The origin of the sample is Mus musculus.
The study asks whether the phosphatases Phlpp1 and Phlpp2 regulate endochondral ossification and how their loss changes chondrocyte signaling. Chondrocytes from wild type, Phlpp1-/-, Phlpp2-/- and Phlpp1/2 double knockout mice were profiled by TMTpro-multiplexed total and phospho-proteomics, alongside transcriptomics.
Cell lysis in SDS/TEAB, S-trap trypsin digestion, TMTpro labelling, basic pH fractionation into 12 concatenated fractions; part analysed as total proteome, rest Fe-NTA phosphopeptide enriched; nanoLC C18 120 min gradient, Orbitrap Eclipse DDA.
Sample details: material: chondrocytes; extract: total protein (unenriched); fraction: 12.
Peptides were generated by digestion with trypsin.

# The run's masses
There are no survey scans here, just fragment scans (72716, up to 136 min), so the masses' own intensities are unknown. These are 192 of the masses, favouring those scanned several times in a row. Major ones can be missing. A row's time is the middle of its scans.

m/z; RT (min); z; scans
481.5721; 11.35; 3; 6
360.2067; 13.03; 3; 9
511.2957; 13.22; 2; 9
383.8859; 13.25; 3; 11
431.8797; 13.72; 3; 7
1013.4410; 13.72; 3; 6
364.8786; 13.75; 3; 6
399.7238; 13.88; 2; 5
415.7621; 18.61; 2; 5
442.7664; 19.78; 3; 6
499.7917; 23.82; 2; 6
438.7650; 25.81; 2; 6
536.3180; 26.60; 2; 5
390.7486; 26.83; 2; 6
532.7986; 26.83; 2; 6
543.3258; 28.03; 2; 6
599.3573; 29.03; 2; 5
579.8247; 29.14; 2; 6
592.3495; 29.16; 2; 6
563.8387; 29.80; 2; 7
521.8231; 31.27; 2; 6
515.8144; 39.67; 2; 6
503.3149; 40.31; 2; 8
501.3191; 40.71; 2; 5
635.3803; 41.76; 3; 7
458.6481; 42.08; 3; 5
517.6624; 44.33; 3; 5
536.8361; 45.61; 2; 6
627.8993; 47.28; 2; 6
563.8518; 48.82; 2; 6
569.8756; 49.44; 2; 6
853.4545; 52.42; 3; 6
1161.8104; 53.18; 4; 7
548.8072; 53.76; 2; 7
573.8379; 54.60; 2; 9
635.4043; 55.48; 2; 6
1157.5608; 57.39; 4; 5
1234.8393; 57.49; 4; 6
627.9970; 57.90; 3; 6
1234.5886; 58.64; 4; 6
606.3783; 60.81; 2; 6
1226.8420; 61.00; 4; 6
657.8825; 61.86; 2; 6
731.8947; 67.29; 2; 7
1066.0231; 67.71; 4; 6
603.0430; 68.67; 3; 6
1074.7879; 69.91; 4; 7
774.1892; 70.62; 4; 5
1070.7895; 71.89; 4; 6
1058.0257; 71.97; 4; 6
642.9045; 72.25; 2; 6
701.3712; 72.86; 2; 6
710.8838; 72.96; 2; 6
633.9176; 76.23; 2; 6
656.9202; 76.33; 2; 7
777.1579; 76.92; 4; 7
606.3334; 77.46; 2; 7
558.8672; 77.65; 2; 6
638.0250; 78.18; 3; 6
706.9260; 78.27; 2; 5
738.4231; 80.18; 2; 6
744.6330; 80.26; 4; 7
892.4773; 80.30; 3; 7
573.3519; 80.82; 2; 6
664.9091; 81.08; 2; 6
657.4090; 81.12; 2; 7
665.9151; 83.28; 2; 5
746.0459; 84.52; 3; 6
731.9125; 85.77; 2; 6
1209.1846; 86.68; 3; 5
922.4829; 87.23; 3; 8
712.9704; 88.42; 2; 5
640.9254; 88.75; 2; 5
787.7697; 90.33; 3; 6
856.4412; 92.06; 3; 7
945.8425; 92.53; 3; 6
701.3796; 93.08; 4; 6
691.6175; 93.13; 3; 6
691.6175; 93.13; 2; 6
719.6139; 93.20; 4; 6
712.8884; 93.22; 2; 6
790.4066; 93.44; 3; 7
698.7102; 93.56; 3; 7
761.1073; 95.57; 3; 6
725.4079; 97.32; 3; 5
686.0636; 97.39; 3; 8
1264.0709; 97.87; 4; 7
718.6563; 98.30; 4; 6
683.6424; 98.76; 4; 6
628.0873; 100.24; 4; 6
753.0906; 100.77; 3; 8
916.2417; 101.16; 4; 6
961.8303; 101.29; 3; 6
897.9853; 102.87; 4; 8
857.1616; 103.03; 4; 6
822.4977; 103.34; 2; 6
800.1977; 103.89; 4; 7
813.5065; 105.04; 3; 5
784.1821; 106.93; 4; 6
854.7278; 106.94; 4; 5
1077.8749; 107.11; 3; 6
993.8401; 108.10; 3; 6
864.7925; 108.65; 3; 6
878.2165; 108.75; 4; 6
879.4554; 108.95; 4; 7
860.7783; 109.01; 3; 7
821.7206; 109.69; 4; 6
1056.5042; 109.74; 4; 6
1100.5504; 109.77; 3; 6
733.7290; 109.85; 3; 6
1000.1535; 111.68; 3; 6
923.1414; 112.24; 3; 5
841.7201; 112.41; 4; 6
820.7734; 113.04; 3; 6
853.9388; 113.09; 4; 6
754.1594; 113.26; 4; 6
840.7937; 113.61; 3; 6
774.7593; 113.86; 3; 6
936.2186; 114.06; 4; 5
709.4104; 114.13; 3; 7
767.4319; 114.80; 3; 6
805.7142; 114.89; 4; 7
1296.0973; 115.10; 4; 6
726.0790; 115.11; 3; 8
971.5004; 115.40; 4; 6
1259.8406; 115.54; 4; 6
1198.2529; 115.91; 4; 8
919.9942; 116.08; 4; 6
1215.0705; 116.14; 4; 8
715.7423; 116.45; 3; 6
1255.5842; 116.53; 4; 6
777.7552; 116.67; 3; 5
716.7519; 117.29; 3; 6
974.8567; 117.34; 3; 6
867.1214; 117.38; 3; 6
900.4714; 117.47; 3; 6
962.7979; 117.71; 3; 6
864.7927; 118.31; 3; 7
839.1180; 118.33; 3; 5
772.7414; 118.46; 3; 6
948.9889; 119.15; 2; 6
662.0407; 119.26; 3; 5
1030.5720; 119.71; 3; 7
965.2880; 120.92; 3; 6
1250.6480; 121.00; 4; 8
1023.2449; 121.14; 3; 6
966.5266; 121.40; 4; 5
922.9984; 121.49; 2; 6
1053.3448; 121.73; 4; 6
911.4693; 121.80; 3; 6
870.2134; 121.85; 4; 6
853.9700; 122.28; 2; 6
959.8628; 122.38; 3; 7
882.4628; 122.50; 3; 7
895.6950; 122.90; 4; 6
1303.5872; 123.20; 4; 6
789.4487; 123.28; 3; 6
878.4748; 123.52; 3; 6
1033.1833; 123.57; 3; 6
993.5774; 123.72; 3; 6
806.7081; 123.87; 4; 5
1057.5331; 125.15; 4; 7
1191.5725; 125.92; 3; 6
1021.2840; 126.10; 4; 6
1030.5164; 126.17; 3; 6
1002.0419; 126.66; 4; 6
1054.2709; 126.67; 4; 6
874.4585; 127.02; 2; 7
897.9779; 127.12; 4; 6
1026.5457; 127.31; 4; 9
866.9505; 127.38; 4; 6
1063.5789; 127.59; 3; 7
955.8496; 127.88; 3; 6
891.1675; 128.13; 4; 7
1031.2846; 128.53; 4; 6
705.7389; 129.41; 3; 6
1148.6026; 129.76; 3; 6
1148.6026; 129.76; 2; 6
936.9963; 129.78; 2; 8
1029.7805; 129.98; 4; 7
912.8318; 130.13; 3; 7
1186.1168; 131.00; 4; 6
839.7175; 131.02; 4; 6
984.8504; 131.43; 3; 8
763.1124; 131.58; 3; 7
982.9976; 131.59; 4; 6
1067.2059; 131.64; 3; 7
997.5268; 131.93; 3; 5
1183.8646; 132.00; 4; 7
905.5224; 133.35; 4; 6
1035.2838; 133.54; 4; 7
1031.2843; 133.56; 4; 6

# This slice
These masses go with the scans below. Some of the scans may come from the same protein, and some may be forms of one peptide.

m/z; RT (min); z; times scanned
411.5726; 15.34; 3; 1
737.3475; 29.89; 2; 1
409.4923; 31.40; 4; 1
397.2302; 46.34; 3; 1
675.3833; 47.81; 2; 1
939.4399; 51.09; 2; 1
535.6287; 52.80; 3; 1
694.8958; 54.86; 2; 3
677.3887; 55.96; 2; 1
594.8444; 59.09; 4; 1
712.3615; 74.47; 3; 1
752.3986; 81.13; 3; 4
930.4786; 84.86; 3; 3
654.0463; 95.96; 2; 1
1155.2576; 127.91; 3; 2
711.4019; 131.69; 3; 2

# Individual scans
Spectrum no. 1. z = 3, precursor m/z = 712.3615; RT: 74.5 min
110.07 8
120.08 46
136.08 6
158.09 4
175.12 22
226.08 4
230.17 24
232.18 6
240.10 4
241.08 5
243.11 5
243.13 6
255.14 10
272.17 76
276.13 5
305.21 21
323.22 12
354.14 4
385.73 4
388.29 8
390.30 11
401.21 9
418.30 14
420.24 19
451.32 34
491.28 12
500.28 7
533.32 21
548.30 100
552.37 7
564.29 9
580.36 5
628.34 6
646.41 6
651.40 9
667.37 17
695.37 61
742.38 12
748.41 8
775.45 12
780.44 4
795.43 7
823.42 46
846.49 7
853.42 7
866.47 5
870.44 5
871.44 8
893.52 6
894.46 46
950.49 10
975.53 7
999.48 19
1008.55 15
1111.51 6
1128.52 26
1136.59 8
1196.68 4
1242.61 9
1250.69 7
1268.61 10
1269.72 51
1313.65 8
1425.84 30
Identified fragments: y1+ +R 175.12, y2+ +P 272.17, y3+ +E 401.21, y4+ +V 500.28, y5+ +Q 628.34, y6+ +N 742.38, y7+ +Q 870.44, y8+ +E 999.48, y9+ +E 1128.52, b1+ +[TMTpro]-D 420.24, b2+ +A 491.28, b3+ +G 548.30, b4+ +F 695.37, b5+ +Q 823.42, b6+ +A 894.46, b8+ +LE 1136.59, y1-NH3+ 158.09, y2-NH3+ 255.14, y7-NH3+ 853.42, a4+ 667.37, a5+ 795.43, a6+ 866.47, int(QN) 243.11, int(LE) 243.13, int(FQ) 276.13, imm(F) 120.08, intact tag 305.21
Assignment: [TMTpro]-DAGFQALEEQNQVEPR
Reliability: firm
From: Golgi integral membrane protein 4 (Golim4, Q8BXA1)

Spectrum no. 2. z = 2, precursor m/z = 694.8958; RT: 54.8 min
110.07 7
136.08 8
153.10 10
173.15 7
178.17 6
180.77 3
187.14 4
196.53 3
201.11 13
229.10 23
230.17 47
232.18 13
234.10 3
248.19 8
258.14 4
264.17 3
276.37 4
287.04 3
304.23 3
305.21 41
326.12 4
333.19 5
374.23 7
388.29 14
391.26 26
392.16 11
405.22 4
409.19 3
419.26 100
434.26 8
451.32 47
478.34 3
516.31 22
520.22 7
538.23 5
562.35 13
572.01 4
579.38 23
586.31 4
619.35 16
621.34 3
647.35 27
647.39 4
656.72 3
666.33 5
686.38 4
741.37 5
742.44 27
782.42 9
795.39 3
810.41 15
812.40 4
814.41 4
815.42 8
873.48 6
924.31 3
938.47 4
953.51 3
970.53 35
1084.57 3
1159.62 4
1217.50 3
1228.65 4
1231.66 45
Identified fragments: y1+ +K[TMTpro] 451.32, y5+ 873.48, y6+ +P 970.53, b1+ +[TMTpro]-N 419.26, b2+ +P 516.31, b6+ 938.47, y6-NH3+ 953.51, a1+ 391.26, precursor-NH3++ 686.38, int(PAFM[Oxidation]G) 520.22, intact tag 305.21
Assignment: [TMTpro]-NPAFM[Oxidation]GK[TMTpro]
Reliability: fair
From: Threonylcarbamoyladenosine tRNA methylthiotransferase (Cdkal1, Q91WE6), if the peptide is right

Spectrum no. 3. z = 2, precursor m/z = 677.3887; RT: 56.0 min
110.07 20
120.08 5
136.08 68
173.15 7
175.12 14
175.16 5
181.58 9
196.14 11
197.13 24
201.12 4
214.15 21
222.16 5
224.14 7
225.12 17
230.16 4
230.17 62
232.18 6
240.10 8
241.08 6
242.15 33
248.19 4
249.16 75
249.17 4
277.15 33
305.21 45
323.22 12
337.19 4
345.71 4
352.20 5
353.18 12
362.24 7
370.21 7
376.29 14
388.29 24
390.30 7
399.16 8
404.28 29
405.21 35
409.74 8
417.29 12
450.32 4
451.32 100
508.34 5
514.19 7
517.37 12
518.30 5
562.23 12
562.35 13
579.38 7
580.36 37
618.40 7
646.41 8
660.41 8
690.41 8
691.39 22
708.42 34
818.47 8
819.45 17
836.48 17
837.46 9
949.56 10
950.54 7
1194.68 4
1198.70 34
Identified fragments: y1+ +K[TMTpro] 451.32, y2+ +E 580.36, y3+ +Q 708.42, y4+ +Q 836.48, y5+ +L 949.56, b2+ +YL 277.15, b3+ +Q 405.21, b4+ +L 518.30, y2-H2O+ 562.35, y3-H2O+ 690.41, y3-NH3+ 691.39, y4-H2O+ 818.47, y4-NH3+ 819.45, y4-H2O++ 409.74, a2+ 249.16, int(LQ-CO) 214.15, int(LQ) 242.15, int(QLQ) 370.21, imm(Y) 136.08, intact tag 305.21
Assignment: YLQLQQEK[TMTpro]
Reliability: firm
From: Golgi integral membrane protein 4 (Golim4, Q8BXA1)

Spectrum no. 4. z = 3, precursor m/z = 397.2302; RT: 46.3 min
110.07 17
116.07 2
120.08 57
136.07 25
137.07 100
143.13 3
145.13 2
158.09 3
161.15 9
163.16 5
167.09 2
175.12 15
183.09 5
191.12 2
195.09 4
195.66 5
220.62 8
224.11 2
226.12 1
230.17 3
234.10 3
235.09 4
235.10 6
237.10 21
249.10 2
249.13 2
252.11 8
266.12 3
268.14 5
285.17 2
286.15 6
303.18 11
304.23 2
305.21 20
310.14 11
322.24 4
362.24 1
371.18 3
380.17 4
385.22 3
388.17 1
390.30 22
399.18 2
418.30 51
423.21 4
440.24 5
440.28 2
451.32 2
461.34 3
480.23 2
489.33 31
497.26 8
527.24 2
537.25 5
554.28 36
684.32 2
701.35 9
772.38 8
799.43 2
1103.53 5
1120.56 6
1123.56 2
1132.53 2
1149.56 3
Identified fragments: y1+ +R 175.12, y2+ +Q 303.18, y3+ +H 440.24, y3++ 220.62, y4+ +G 497.26, y4++ 249.13, y5+ +G 554.28, y6+ +F 701.35, y7+ +A 772.38, b1+ +[TMTpro]-I 418.30, b2+ +A 489.33, y1-NH3+ 158.09, y2-H2O+ 285.17, y2-NH3+ 286.15, y3-NH3+ 423.21, y4-NH3+ 480.23, y5-NH3+ 537.25, y6-NH3+ 684.32, a1+ 390.30, a2+ 461.34, int(GH-CO) 167.09, int(GH) 195.09, int(GGH) 252.11, int(HQ) 266.12, int(GGHQ) 380.17, int(FGGH) 399.18, imm(H) 110.07, imm(F) 120.08, intact tag 305.21
Assignment: [TMTpro]-IAFGGHQR
Reliability: firm
From: Structural maintenance of chromosomes protein 1A (Smc1a, Q9CU62)

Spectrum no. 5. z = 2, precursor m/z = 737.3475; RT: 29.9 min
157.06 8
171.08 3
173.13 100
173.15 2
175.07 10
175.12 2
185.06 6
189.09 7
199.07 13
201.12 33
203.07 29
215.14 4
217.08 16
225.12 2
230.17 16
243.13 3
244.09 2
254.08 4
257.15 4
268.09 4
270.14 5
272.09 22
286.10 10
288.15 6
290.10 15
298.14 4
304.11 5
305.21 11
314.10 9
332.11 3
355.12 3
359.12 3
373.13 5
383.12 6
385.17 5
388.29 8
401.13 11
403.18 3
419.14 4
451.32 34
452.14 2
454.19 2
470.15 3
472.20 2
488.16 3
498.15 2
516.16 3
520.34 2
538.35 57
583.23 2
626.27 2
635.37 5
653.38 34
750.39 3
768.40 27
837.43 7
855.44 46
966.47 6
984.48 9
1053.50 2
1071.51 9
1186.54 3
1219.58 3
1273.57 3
Identified fragments: y1+ +K[TMTpro] 451.32, y2+ +S 538.35, y3+ +D 653.38, y4+ +D 768.40, y5+ +S 855.44, y6+ +E 984.48, y7+ +S 1071.51, y8+ +D 1186.54, y9+ +S 1273.57, b2+ +SL 201.12, b3+ +S 288.15, b4+ +D 403.18, y2-H2O+ 520.34, y3-H2O+ 635.37, y4-H2O+ 750.39, y5-H2O+ 837.43, y6-H2O+ 966.47, y7-H2O+ 1053.50, b3-H2O+ 270.14, b4-H2O+ 385.17, b5-H2O+ 472.20, a2+ 173.13, int(SD-CO) 175.07, int(SD-H2O) 185.06, int(SE-CO) 189.09, int(SE-H2O) 199.07, int(SD) 203.07, int(SE) 217.08, int(SDS-H2O) 272.09, int(SES-H2O) 286.10, int(SDS) 290.10, int(SES) 304.11, int(DSE-H2O) 314.10, int(DSE) 332.11, int(SDSE) 419.14, intact tag 305.21
Assignment: SLSDSESDDSK[TMTpro]
Reliability: firm
From: Chromobox protein homolog 3 (Cbx3, P23198)

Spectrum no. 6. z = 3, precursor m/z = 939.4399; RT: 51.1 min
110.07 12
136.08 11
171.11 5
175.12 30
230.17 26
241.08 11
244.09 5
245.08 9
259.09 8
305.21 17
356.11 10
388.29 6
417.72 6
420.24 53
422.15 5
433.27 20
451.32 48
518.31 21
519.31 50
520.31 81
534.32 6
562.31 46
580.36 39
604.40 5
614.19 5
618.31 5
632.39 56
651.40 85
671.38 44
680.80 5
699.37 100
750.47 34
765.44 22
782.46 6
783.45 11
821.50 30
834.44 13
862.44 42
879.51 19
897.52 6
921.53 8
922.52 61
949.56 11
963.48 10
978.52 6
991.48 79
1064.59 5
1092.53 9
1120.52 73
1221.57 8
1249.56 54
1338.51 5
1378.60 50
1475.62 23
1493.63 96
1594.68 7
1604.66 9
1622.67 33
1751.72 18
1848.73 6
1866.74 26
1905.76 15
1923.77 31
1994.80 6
Identified fragments: y1+ +K[TMTpro] 451.32, y2+ +E 580.36, y3+ +A 651.40, y4+ +V 750.47, y5+ +A 821.50, y7+ +GA 949.56, y8+ +D 1064.59, b1+ +[TMTpro]-Q 433.27, b2+ +E 562.31, b3+ +H 699.37, b4+ +Y 862.44, b5+ +E 991.48, b6+ +E 1120.52, b7+ +E 1249.56, b8+ +E 1378.60, b9+ +D 1493.63, b10+ +E 1622.67, b11+ +E 1751.72, b12+ +D 1866.74, b13+ +G 1923.77, b14+ +A 1994.80, b8-H2O++ 680.80, b9-H2O+ 1475.62, b10-H2O+ 1604.66, b12-H2O+ 1848.73, b13-H2O+ 1905.76, a2+ 534.32, a3+ 671.38, a4+ 834.44, a5+ 963.48, a6+ 1092.53, a7+ 1221.57, a10+ 1594.68, int(AV) 171.11, int(EE-H2O) 241.08, int(DGA) 244.09, int(ED) 245.08, int(EE) 259.09, int(YEE) 422.15, imm(H) 110.07, imm(Y) 136.08, intact tag 305.21
Assignment: [TMTpro]-QEHYEEEEDEEDGAAVAEK[TMTpro] as its M+1 isotope
Reliability: firm
From: Golgi integral membrane protein 4 (Golim4, Q8BXA1)

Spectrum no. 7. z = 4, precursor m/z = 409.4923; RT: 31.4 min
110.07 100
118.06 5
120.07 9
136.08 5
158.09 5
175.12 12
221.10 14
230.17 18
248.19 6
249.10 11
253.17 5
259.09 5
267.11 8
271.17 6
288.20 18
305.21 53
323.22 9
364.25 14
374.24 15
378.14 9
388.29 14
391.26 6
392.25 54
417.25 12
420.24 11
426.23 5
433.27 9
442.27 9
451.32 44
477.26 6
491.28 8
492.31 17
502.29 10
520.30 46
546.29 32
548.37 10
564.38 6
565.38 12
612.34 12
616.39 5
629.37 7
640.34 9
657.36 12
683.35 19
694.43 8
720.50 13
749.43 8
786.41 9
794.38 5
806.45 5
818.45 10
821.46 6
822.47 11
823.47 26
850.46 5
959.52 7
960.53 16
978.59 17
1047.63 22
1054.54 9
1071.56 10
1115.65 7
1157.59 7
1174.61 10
Identified fragments: y1+ +K[TMTpro] 451.32, y3+ +LR 720.50, y5+ +EE 978.59, y6+ +H 1115.65, b1+ +[TMTpro]-S 392.25, b2+ +Q 520.30, b3+ +H 657.36, b4+ +E 786.41, b2-H2O+ 502.29, b3-NH3+ 640.34, a1+ 364.25, a2+ 492.31, a3+ 629.37, imm(H) 110.07, intact tag 305.21
Assignment: [TMTpro]-SQHEELRK[TMTpro]
Reliability: firm
From: Golgi integral membrane protein 4 (Golim4, Q8BXA1)

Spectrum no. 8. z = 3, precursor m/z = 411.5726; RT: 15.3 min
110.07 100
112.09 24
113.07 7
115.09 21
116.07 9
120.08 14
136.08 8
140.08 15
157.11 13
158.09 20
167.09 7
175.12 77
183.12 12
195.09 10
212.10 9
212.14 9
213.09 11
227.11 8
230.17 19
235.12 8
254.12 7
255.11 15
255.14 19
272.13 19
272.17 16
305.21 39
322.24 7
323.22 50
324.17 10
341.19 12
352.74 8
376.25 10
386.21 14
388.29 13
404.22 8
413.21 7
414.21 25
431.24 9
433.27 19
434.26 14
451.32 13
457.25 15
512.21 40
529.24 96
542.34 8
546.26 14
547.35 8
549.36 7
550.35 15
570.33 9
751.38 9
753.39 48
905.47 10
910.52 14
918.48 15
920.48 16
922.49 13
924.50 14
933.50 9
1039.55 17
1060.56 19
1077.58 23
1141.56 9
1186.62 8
Identified fragments: y1+ +R 175.12, y2+ +P 272.17, y3++ +K[TMTpro] 352.74, b2+ +RD 272.13, b4+ +AA 414.21, b5+ +D 529.24, y1-H2O+ 157.11, y1-NH3+ 158.09, y2-NH3+ 255.14, b2-H2O+ 254.12, b2-NH3+ 255.11, b5-NH3+ 512.21, a4+ 386.21, imm(R-NH3) 112.09, intact tag 305.21
Assignment: RDAADK[TMTpro]PR
Reliability: firm
From: Chromobox protein homolog 3 (Cbx3, P23198)

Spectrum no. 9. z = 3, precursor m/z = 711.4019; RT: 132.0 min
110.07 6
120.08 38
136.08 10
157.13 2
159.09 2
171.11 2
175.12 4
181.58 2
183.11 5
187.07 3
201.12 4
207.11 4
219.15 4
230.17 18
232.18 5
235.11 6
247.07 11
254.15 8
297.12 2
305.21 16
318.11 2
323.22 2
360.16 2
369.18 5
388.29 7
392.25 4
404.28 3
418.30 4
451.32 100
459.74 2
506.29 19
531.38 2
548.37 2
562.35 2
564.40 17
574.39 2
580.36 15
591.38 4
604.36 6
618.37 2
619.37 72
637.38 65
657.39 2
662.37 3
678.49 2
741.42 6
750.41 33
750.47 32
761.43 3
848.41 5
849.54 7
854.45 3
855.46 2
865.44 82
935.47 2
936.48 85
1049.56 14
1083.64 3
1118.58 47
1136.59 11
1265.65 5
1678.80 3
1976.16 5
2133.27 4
Identified fragments: y1+ +K[TMTpro] 451.32, y2+ +E 580.36, y3+ +G 637.38, y4+ +L 750.47, y5+ +V 849.54, y7+ +SF 1083.64, b1+ +[TMTpro]-S 392.25, b2+ +N 506.29, b3+ +L 619.37, b4+ +M 750.41, b5+ +D 865.44, b6+ +A 936.48, b7+ +I 1049.56, b8+ +S 1136.59, y2-H2O+ 562.35, b5-NH3+ 848.41, b8-H2O+ 1118.58, b9-H2O+ 1265.65, a3+ 591.38, int(LG) 171.11, int(IS-H2O) 183.11, int(DA) 187.07, int(IS) 201.12, int(SF-CO) 207.11, int(SF) 235.11, int(MD) 247.07, int(MDA) 318.11, int(LMD) 360.16, imm(F) 120.08, intact tag 305.21
Assignment: [TMTpro]-SNLMDAISFVLGEK[TMTpro]
Reliability: firm
From: Structural maintenance of chromosomes protein 1A (Smc1a, Q9CU62)

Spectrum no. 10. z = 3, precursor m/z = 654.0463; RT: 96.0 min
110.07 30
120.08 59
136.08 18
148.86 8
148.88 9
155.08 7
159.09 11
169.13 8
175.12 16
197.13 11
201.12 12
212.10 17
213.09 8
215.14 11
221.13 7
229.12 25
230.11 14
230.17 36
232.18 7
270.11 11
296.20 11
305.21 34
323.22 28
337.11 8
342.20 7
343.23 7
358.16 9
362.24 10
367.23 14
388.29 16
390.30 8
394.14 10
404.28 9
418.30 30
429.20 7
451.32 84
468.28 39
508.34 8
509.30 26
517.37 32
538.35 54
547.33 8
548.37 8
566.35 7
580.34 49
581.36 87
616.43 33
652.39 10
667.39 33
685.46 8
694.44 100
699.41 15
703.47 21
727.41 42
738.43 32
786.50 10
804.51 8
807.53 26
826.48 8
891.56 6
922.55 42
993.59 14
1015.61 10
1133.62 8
Identified fragments: y1+ +K[TMTpro] 451.32, y2+ +S 538.35, y3+ +E 667.39, y4+ +A 738.43, b1+ +[TMTpro]-Y 468.28, b2+ +L 581.36, b3+ +I 694.44, b4+ +L 807.53, b5+ +N[Deamidated] 922.55, b6+ +A 993.59, int(ILN[Deamidated]) 342.20, imm(Y) 136.08, intact tag 305.21
Assignment: [TMTpro]-YLILN[Deamidated]ATQAESK[TMTpro]
Reliability: firm
From: 14-3-3 protein beta/alpha (Ywhab, Q9CQV8)

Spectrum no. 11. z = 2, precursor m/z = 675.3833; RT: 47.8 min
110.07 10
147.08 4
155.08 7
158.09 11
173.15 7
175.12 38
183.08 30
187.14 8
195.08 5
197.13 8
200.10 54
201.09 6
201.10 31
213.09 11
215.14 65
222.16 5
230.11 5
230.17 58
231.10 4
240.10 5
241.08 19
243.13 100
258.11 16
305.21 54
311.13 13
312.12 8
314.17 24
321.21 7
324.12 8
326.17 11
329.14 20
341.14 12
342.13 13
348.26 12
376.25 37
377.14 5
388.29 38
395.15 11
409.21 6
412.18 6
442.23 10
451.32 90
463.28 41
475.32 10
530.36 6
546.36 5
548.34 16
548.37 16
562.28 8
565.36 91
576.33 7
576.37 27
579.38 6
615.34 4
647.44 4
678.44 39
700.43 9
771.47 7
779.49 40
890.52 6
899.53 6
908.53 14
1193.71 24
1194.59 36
Identified fragments: y1+ +K[TMTpro] 451.32, y2+ +N 565.36, y3+ +L 678.44, y4+ +T 779.49, y5+ +E 908.53, b2+ +LE 243.13, b3+ +A 314.17, b4+ +Q 442.23, y2-NH3+ 548.34, y5-H2O+ 890.52, a2+ 215.14, int(EAQ-H2O) 311.13, int(EAQ) 329.14, intact tag 305.21
Assignment: LEAQETLNK[TMTpro]
Reliability: firm
From: Golgi integral membrane protein 4 (Golim4, Q8BXA1)

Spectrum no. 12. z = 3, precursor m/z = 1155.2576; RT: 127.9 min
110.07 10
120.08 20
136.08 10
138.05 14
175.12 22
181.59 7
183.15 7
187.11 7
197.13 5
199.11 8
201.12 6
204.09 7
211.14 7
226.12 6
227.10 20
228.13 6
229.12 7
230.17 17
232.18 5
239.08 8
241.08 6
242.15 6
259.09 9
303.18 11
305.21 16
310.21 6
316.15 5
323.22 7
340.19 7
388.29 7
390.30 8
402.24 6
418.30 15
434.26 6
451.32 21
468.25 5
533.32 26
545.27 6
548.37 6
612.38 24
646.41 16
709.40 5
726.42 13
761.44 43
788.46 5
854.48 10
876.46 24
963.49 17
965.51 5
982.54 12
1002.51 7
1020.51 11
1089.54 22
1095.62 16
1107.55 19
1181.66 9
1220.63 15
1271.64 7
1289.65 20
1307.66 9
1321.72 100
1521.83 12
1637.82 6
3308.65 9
Identified fragments: y1+ +R 175.12, y2+ +Q 303.18, y3+ +V 402.24, y5+ +PL 612.38, y6+ +N 726.42, y7+ +Q 854.48, y8+ +Q 982.54, y9+ +L 1095.62, y11+ +PE 1321.72, y13+ +SL 1521.83, b1+ +[TMTpro]-L 418.30, b2+ +D 533.32, b3+ +L 646.41, b4+ +D 761.44, b5+ +N[Deamidated] 876.46, b6+ +S 963.49, b7+ +G 1020.51, b8+ +S 1107.55, b9+ +L 1220.63, b10+ +S 1307.66, y6-NH3+ 709.40, y8-NH3+ 965.51, b7-H2O+ 1002.51, b8-H2O+ 1089.54, b10-H2O+ 1289.65, a1+ 390.30, int(LP-CO) 183.15, int(SV) 187.11, int(PE-CO) 199.11, int(SL) 201.12, int(LP) 211.14, int(PE) 227.10, int(VQ) 228.13, int(DL) 229.12, int(EE-H2O) 241.08, int(LQ) 242.15, int(EE) 259.09, int(PLV) 310.21, int(SVE) 316.15, int(LPE) 340.19, int(PELQ) 468.25, imm(F) 120.08, intact tag 305.21
Assignment: [TMTpro]-LDLDN[Deamidated]SGSLSVEEFMSLPELQQNPLVQR
Reliability: firm
From: Calcineurin subunit B type 1 (Ppp3r1, Q63810)

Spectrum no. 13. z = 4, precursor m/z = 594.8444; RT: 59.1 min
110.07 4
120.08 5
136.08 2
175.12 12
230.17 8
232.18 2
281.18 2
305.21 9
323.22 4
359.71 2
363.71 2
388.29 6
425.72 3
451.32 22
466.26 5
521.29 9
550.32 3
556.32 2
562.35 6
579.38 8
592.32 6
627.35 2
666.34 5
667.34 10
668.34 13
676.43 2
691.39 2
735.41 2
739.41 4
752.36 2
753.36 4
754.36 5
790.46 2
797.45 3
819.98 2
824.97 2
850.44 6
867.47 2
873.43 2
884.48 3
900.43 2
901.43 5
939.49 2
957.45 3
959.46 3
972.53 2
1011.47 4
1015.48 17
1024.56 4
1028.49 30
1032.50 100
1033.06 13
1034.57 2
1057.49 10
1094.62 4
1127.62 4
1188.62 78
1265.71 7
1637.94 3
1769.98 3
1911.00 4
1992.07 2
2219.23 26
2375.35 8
Identified fragments: y1+ +K[TMTpro] 451.32, y2+ +Q 579.38, y4+ +SM 797.45, y5+ +S 884.48, y7+ +PL 1094.62, b4+ 850.44, b4++ 425.72, b8++ 790.46, b9+++ +S 556.32, y2-NH3+ 562.35, y9-H2O+ 1637.94, y9-NH3++ 819.98, b5-NH3+ 1265.71, b9-H2O++ 824.97, intact tag 305.21
Assignment: [TMTpro]-RMEEK[TMTpro]PLSSMQK[TMTpro]
Reliability: good
From: Golgi integral membrane protein 4 (Golim4, Q8BXA1)

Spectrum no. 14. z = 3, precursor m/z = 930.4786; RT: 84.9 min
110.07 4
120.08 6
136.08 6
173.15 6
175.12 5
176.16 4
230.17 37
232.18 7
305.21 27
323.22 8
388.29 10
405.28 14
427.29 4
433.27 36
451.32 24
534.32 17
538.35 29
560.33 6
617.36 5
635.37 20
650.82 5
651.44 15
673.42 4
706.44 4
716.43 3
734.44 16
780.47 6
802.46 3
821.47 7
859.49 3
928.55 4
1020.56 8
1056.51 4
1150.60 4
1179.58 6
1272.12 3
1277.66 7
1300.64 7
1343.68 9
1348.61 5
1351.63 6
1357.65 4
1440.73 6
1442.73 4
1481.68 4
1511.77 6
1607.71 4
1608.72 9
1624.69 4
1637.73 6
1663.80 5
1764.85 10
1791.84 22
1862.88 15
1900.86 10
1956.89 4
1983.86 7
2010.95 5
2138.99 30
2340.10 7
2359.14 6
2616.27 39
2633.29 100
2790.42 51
Identified fragments: y1+ +K[TMTpro] 451.32, y2+ +S 538.35, y3+ +I 651.44, y4+ +E 780.47, y8+ 1277.66, y9+ +Y 1440.73, y10+ +A 1511.77, b1+ +[TMTpro]-Q 433.27, b2+ +T 534.32, b3+ +T 635.37, b4+ +V 734.44, b5+ +S 821.47, b8+ +NSQ 1150.60, b13+ 1791.84, b14+ +A 1862.88, b16+ +FE 2138.99, b3-H2O+ 617.36, b4-H2O+ 716.43, a1+ 405.28, a4+ 706.44, imm(F) 120.08, imm(Y) 136.08, intact tag 305.21
Assignment: [TMTpro]-QTTVSNSQQAYQEAFEISK[TMTpro] with a sodium ion in place of a proton (+21.982 Da) (unlocalised)
Reliability: good
From: 14-3-3 protein beta/alpha (Ywhab, Q9CQV8)

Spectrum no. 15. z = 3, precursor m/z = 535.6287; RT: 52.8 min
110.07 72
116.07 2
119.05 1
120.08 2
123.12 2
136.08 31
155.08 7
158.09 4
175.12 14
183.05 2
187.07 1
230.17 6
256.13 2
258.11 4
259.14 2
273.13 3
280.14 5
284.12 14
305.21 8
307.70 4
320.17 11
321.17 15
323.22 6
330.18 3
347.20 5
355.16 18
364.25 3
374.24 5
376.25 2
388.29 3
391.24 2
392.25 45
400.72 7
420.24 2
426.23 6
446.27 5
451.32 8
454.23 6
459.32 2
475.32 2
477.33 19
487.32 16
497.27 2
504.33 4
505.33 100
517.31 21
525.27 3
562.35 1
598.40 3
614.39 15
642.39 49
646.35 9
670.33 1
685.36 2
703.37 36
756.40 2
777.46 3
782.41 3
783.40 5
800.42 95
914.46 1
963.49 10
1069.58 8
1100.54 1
Identified fragments: y1+ +R 175.12, y3+ +AT 347.20, y4+ +V 446.27, y5+ +A 517.31, y6+ +E 646.35, y7+ +G 703.37, y8+ +P 800.42, y8++ 400.72, y9+ +Y 963.49, y10+ +H 1100.54, b1+ +[TMTpro]-S 392.25, b2+ +I 505.33, b3+ +H 642.39, y1-NH3+ 158.09, y2-NH3+ 259.14, y3-NH3+ 330.18, y7-H2O+ 685.36, y8-H2O+ 782.41, y8-NH3+ 783.40, b2-H2O+ 487.32, a1+ 364.25, a2+ 477.33, a3+ 614.39, int(PG) 155.08, int(GE) 187.07, int(GEA) 258.11, int(PGE) 284.12, int(PGEA) 355.16, int(PGEAV) 454.23, int(PGEAVA) 525.27, imm(H) 110.07, imm(Y) 136.08, intact tag 305.21
Assignment: [TMTpro]-SIHYPGEAVATR
Reliability: firm
From: Glutamine--fructose-6-phosphate aminotransferase [isomerizing] 2 (Gfpt2, Q9Z2Z9)

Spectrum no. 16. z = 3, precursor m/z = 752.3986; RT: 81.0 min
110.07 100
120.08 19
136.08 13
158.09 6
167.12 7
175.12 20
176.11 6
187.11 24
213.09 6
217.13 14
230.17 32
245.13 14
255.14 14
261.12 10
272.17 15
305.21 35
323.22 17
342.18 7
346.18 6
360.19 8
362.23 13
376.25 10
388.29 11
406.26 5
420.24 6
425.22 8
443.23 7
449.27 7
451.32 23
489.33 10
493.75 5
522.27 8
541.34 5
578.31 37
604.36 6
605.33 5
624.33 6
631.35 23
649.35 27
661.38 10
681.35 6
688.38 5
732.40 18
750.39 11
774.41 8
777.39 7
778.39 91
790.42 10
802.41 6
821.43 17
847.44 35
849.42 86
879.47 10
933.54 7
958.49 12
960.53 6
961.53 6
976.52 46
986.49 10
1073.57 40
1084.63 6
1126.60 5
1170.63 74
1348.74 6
Identified fragments: y1+ +R 175.12, y2+ +P 272.17, y5+ +PYV 631.35, y6+ +T 732.40, y7+ +F 879.47, y8+ +P 976.52, y9+ +P 1073.57, y10+ +P 1170.63, b1+ +[TMTpro]-G 362.23, b2+ +S 449.27, b3+ +E 578.31, b4+ +A 649.35, b5+ +E 778.39, b6+ +A 849.42, b7+ +H 986.49, b7++ 493.75, y1-NH3+ 158.09, y2-NH3+ 255.14, a5+ 750.39, a6+ 821.43, a7+ 958.49, int(PF-CO) 217.13, int(PF) 245.13, int(PY) 261.12, int(PPF) 342.18, int(PFT) 346.18, int(PYV) 360.19, int(PPFT) 443.23, imm(H) 110.07, imm(F) 120.08, imm(Y) 136.08, intact tag 305.21
Assignment: [TMTpro]-GSEAEAHVPPPFTPYVPR
Reliability: firm
From: Mechanosensitive cation channel TMEM63A (Tmem63a, Q91YT8)

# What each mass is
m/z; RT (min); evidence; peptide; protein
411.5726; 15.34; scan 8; RDAADK[TMTpro]PR; Cbx3
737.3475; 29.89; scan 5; SLSDSESDDSK[TMTpro]; Cbx3
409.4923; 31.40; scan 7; [TMTpro]-SQHEELRK[TMTpro]; Golim4
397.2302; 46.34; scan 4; [TMTpro]-IAFGGHQR; Smc1a
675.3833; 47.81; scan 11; LEAQETLNK[TMTpro]; Golim4
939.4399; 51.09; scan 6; [TMTpro]-QEHYEEEEDEEDGAAVAEK[TMTpro] as its M+1 isotope; Golim4
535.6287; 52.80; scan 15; [TMTpro]-SIHYPGEAVATR; Gfpt2
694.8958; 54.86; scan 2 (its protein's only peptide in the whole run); [TMTpro]-NPAFM[Oxidation]GK[TMTpro] (uncertain); Cdkal1, if the peptide is right (rests on one peptide)
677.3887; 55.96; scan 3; YLQLQQEK[TMTpro]; Golim4
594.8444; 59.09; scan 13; [TMTpro]-RMEEK[TMTpro]PLSSMQK[TMTpro]; Golim4
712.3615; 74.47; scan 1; [TMTpro]-DAGFQALEEQNQVEPR; Golim4
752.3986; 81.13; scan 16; [TMTpro]-GSEAEAHVPPPFTPYVPR; Tmem63a
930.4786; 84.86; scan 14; [TMTpro]-QTTVSNSQQAYQEAFEISK[TMTpro] with a sodium ion in place of a proton (+21.982 Da) (unlocalised); Ywhab
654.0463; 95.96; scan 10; [TMTpro]-YLILN[Deamidated]ATQAESK[TMTpro]; Ywhab
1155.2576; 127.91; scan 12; [TMTpro]-LDLDN[Deamidated]SGSLSVEEFMSLPELQQNPLVQR; Ppp3r1
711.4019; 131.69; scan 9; [TMTpro]-SNLMDAISFVLGEK[TMTpro]; Smc1a

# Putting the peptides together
- Scans 1, 3, 6, 7, 11 and 13: 6 peptides of Golgi integral membrane protein 4 (Golim4, Q8BXA1). These scans cover residues 94-102, 123-130, 157-164, 265-292 and 630-648 of its 655 residues.
- Scans 4 and 9: 2 peptides of Structural maintenance of chromosomes protein 1A (Smc1a, Q9CU62). These scans cover residues 39-52 and 628-635 of its 1233 residues.
- Scans 5 and 8: 2 peptides of Chromobox protein homolog 3 (Cbx3, P23198). These scans cover residues 93-103 and 108-115 of its 183 residues.
- Scans 10 and 14: 2 peptides of 14-3-3 protein beta/alpha (Ywhab, Q9CQV8). These scans cover residues 106-117 and 141-159 of its 246 residues.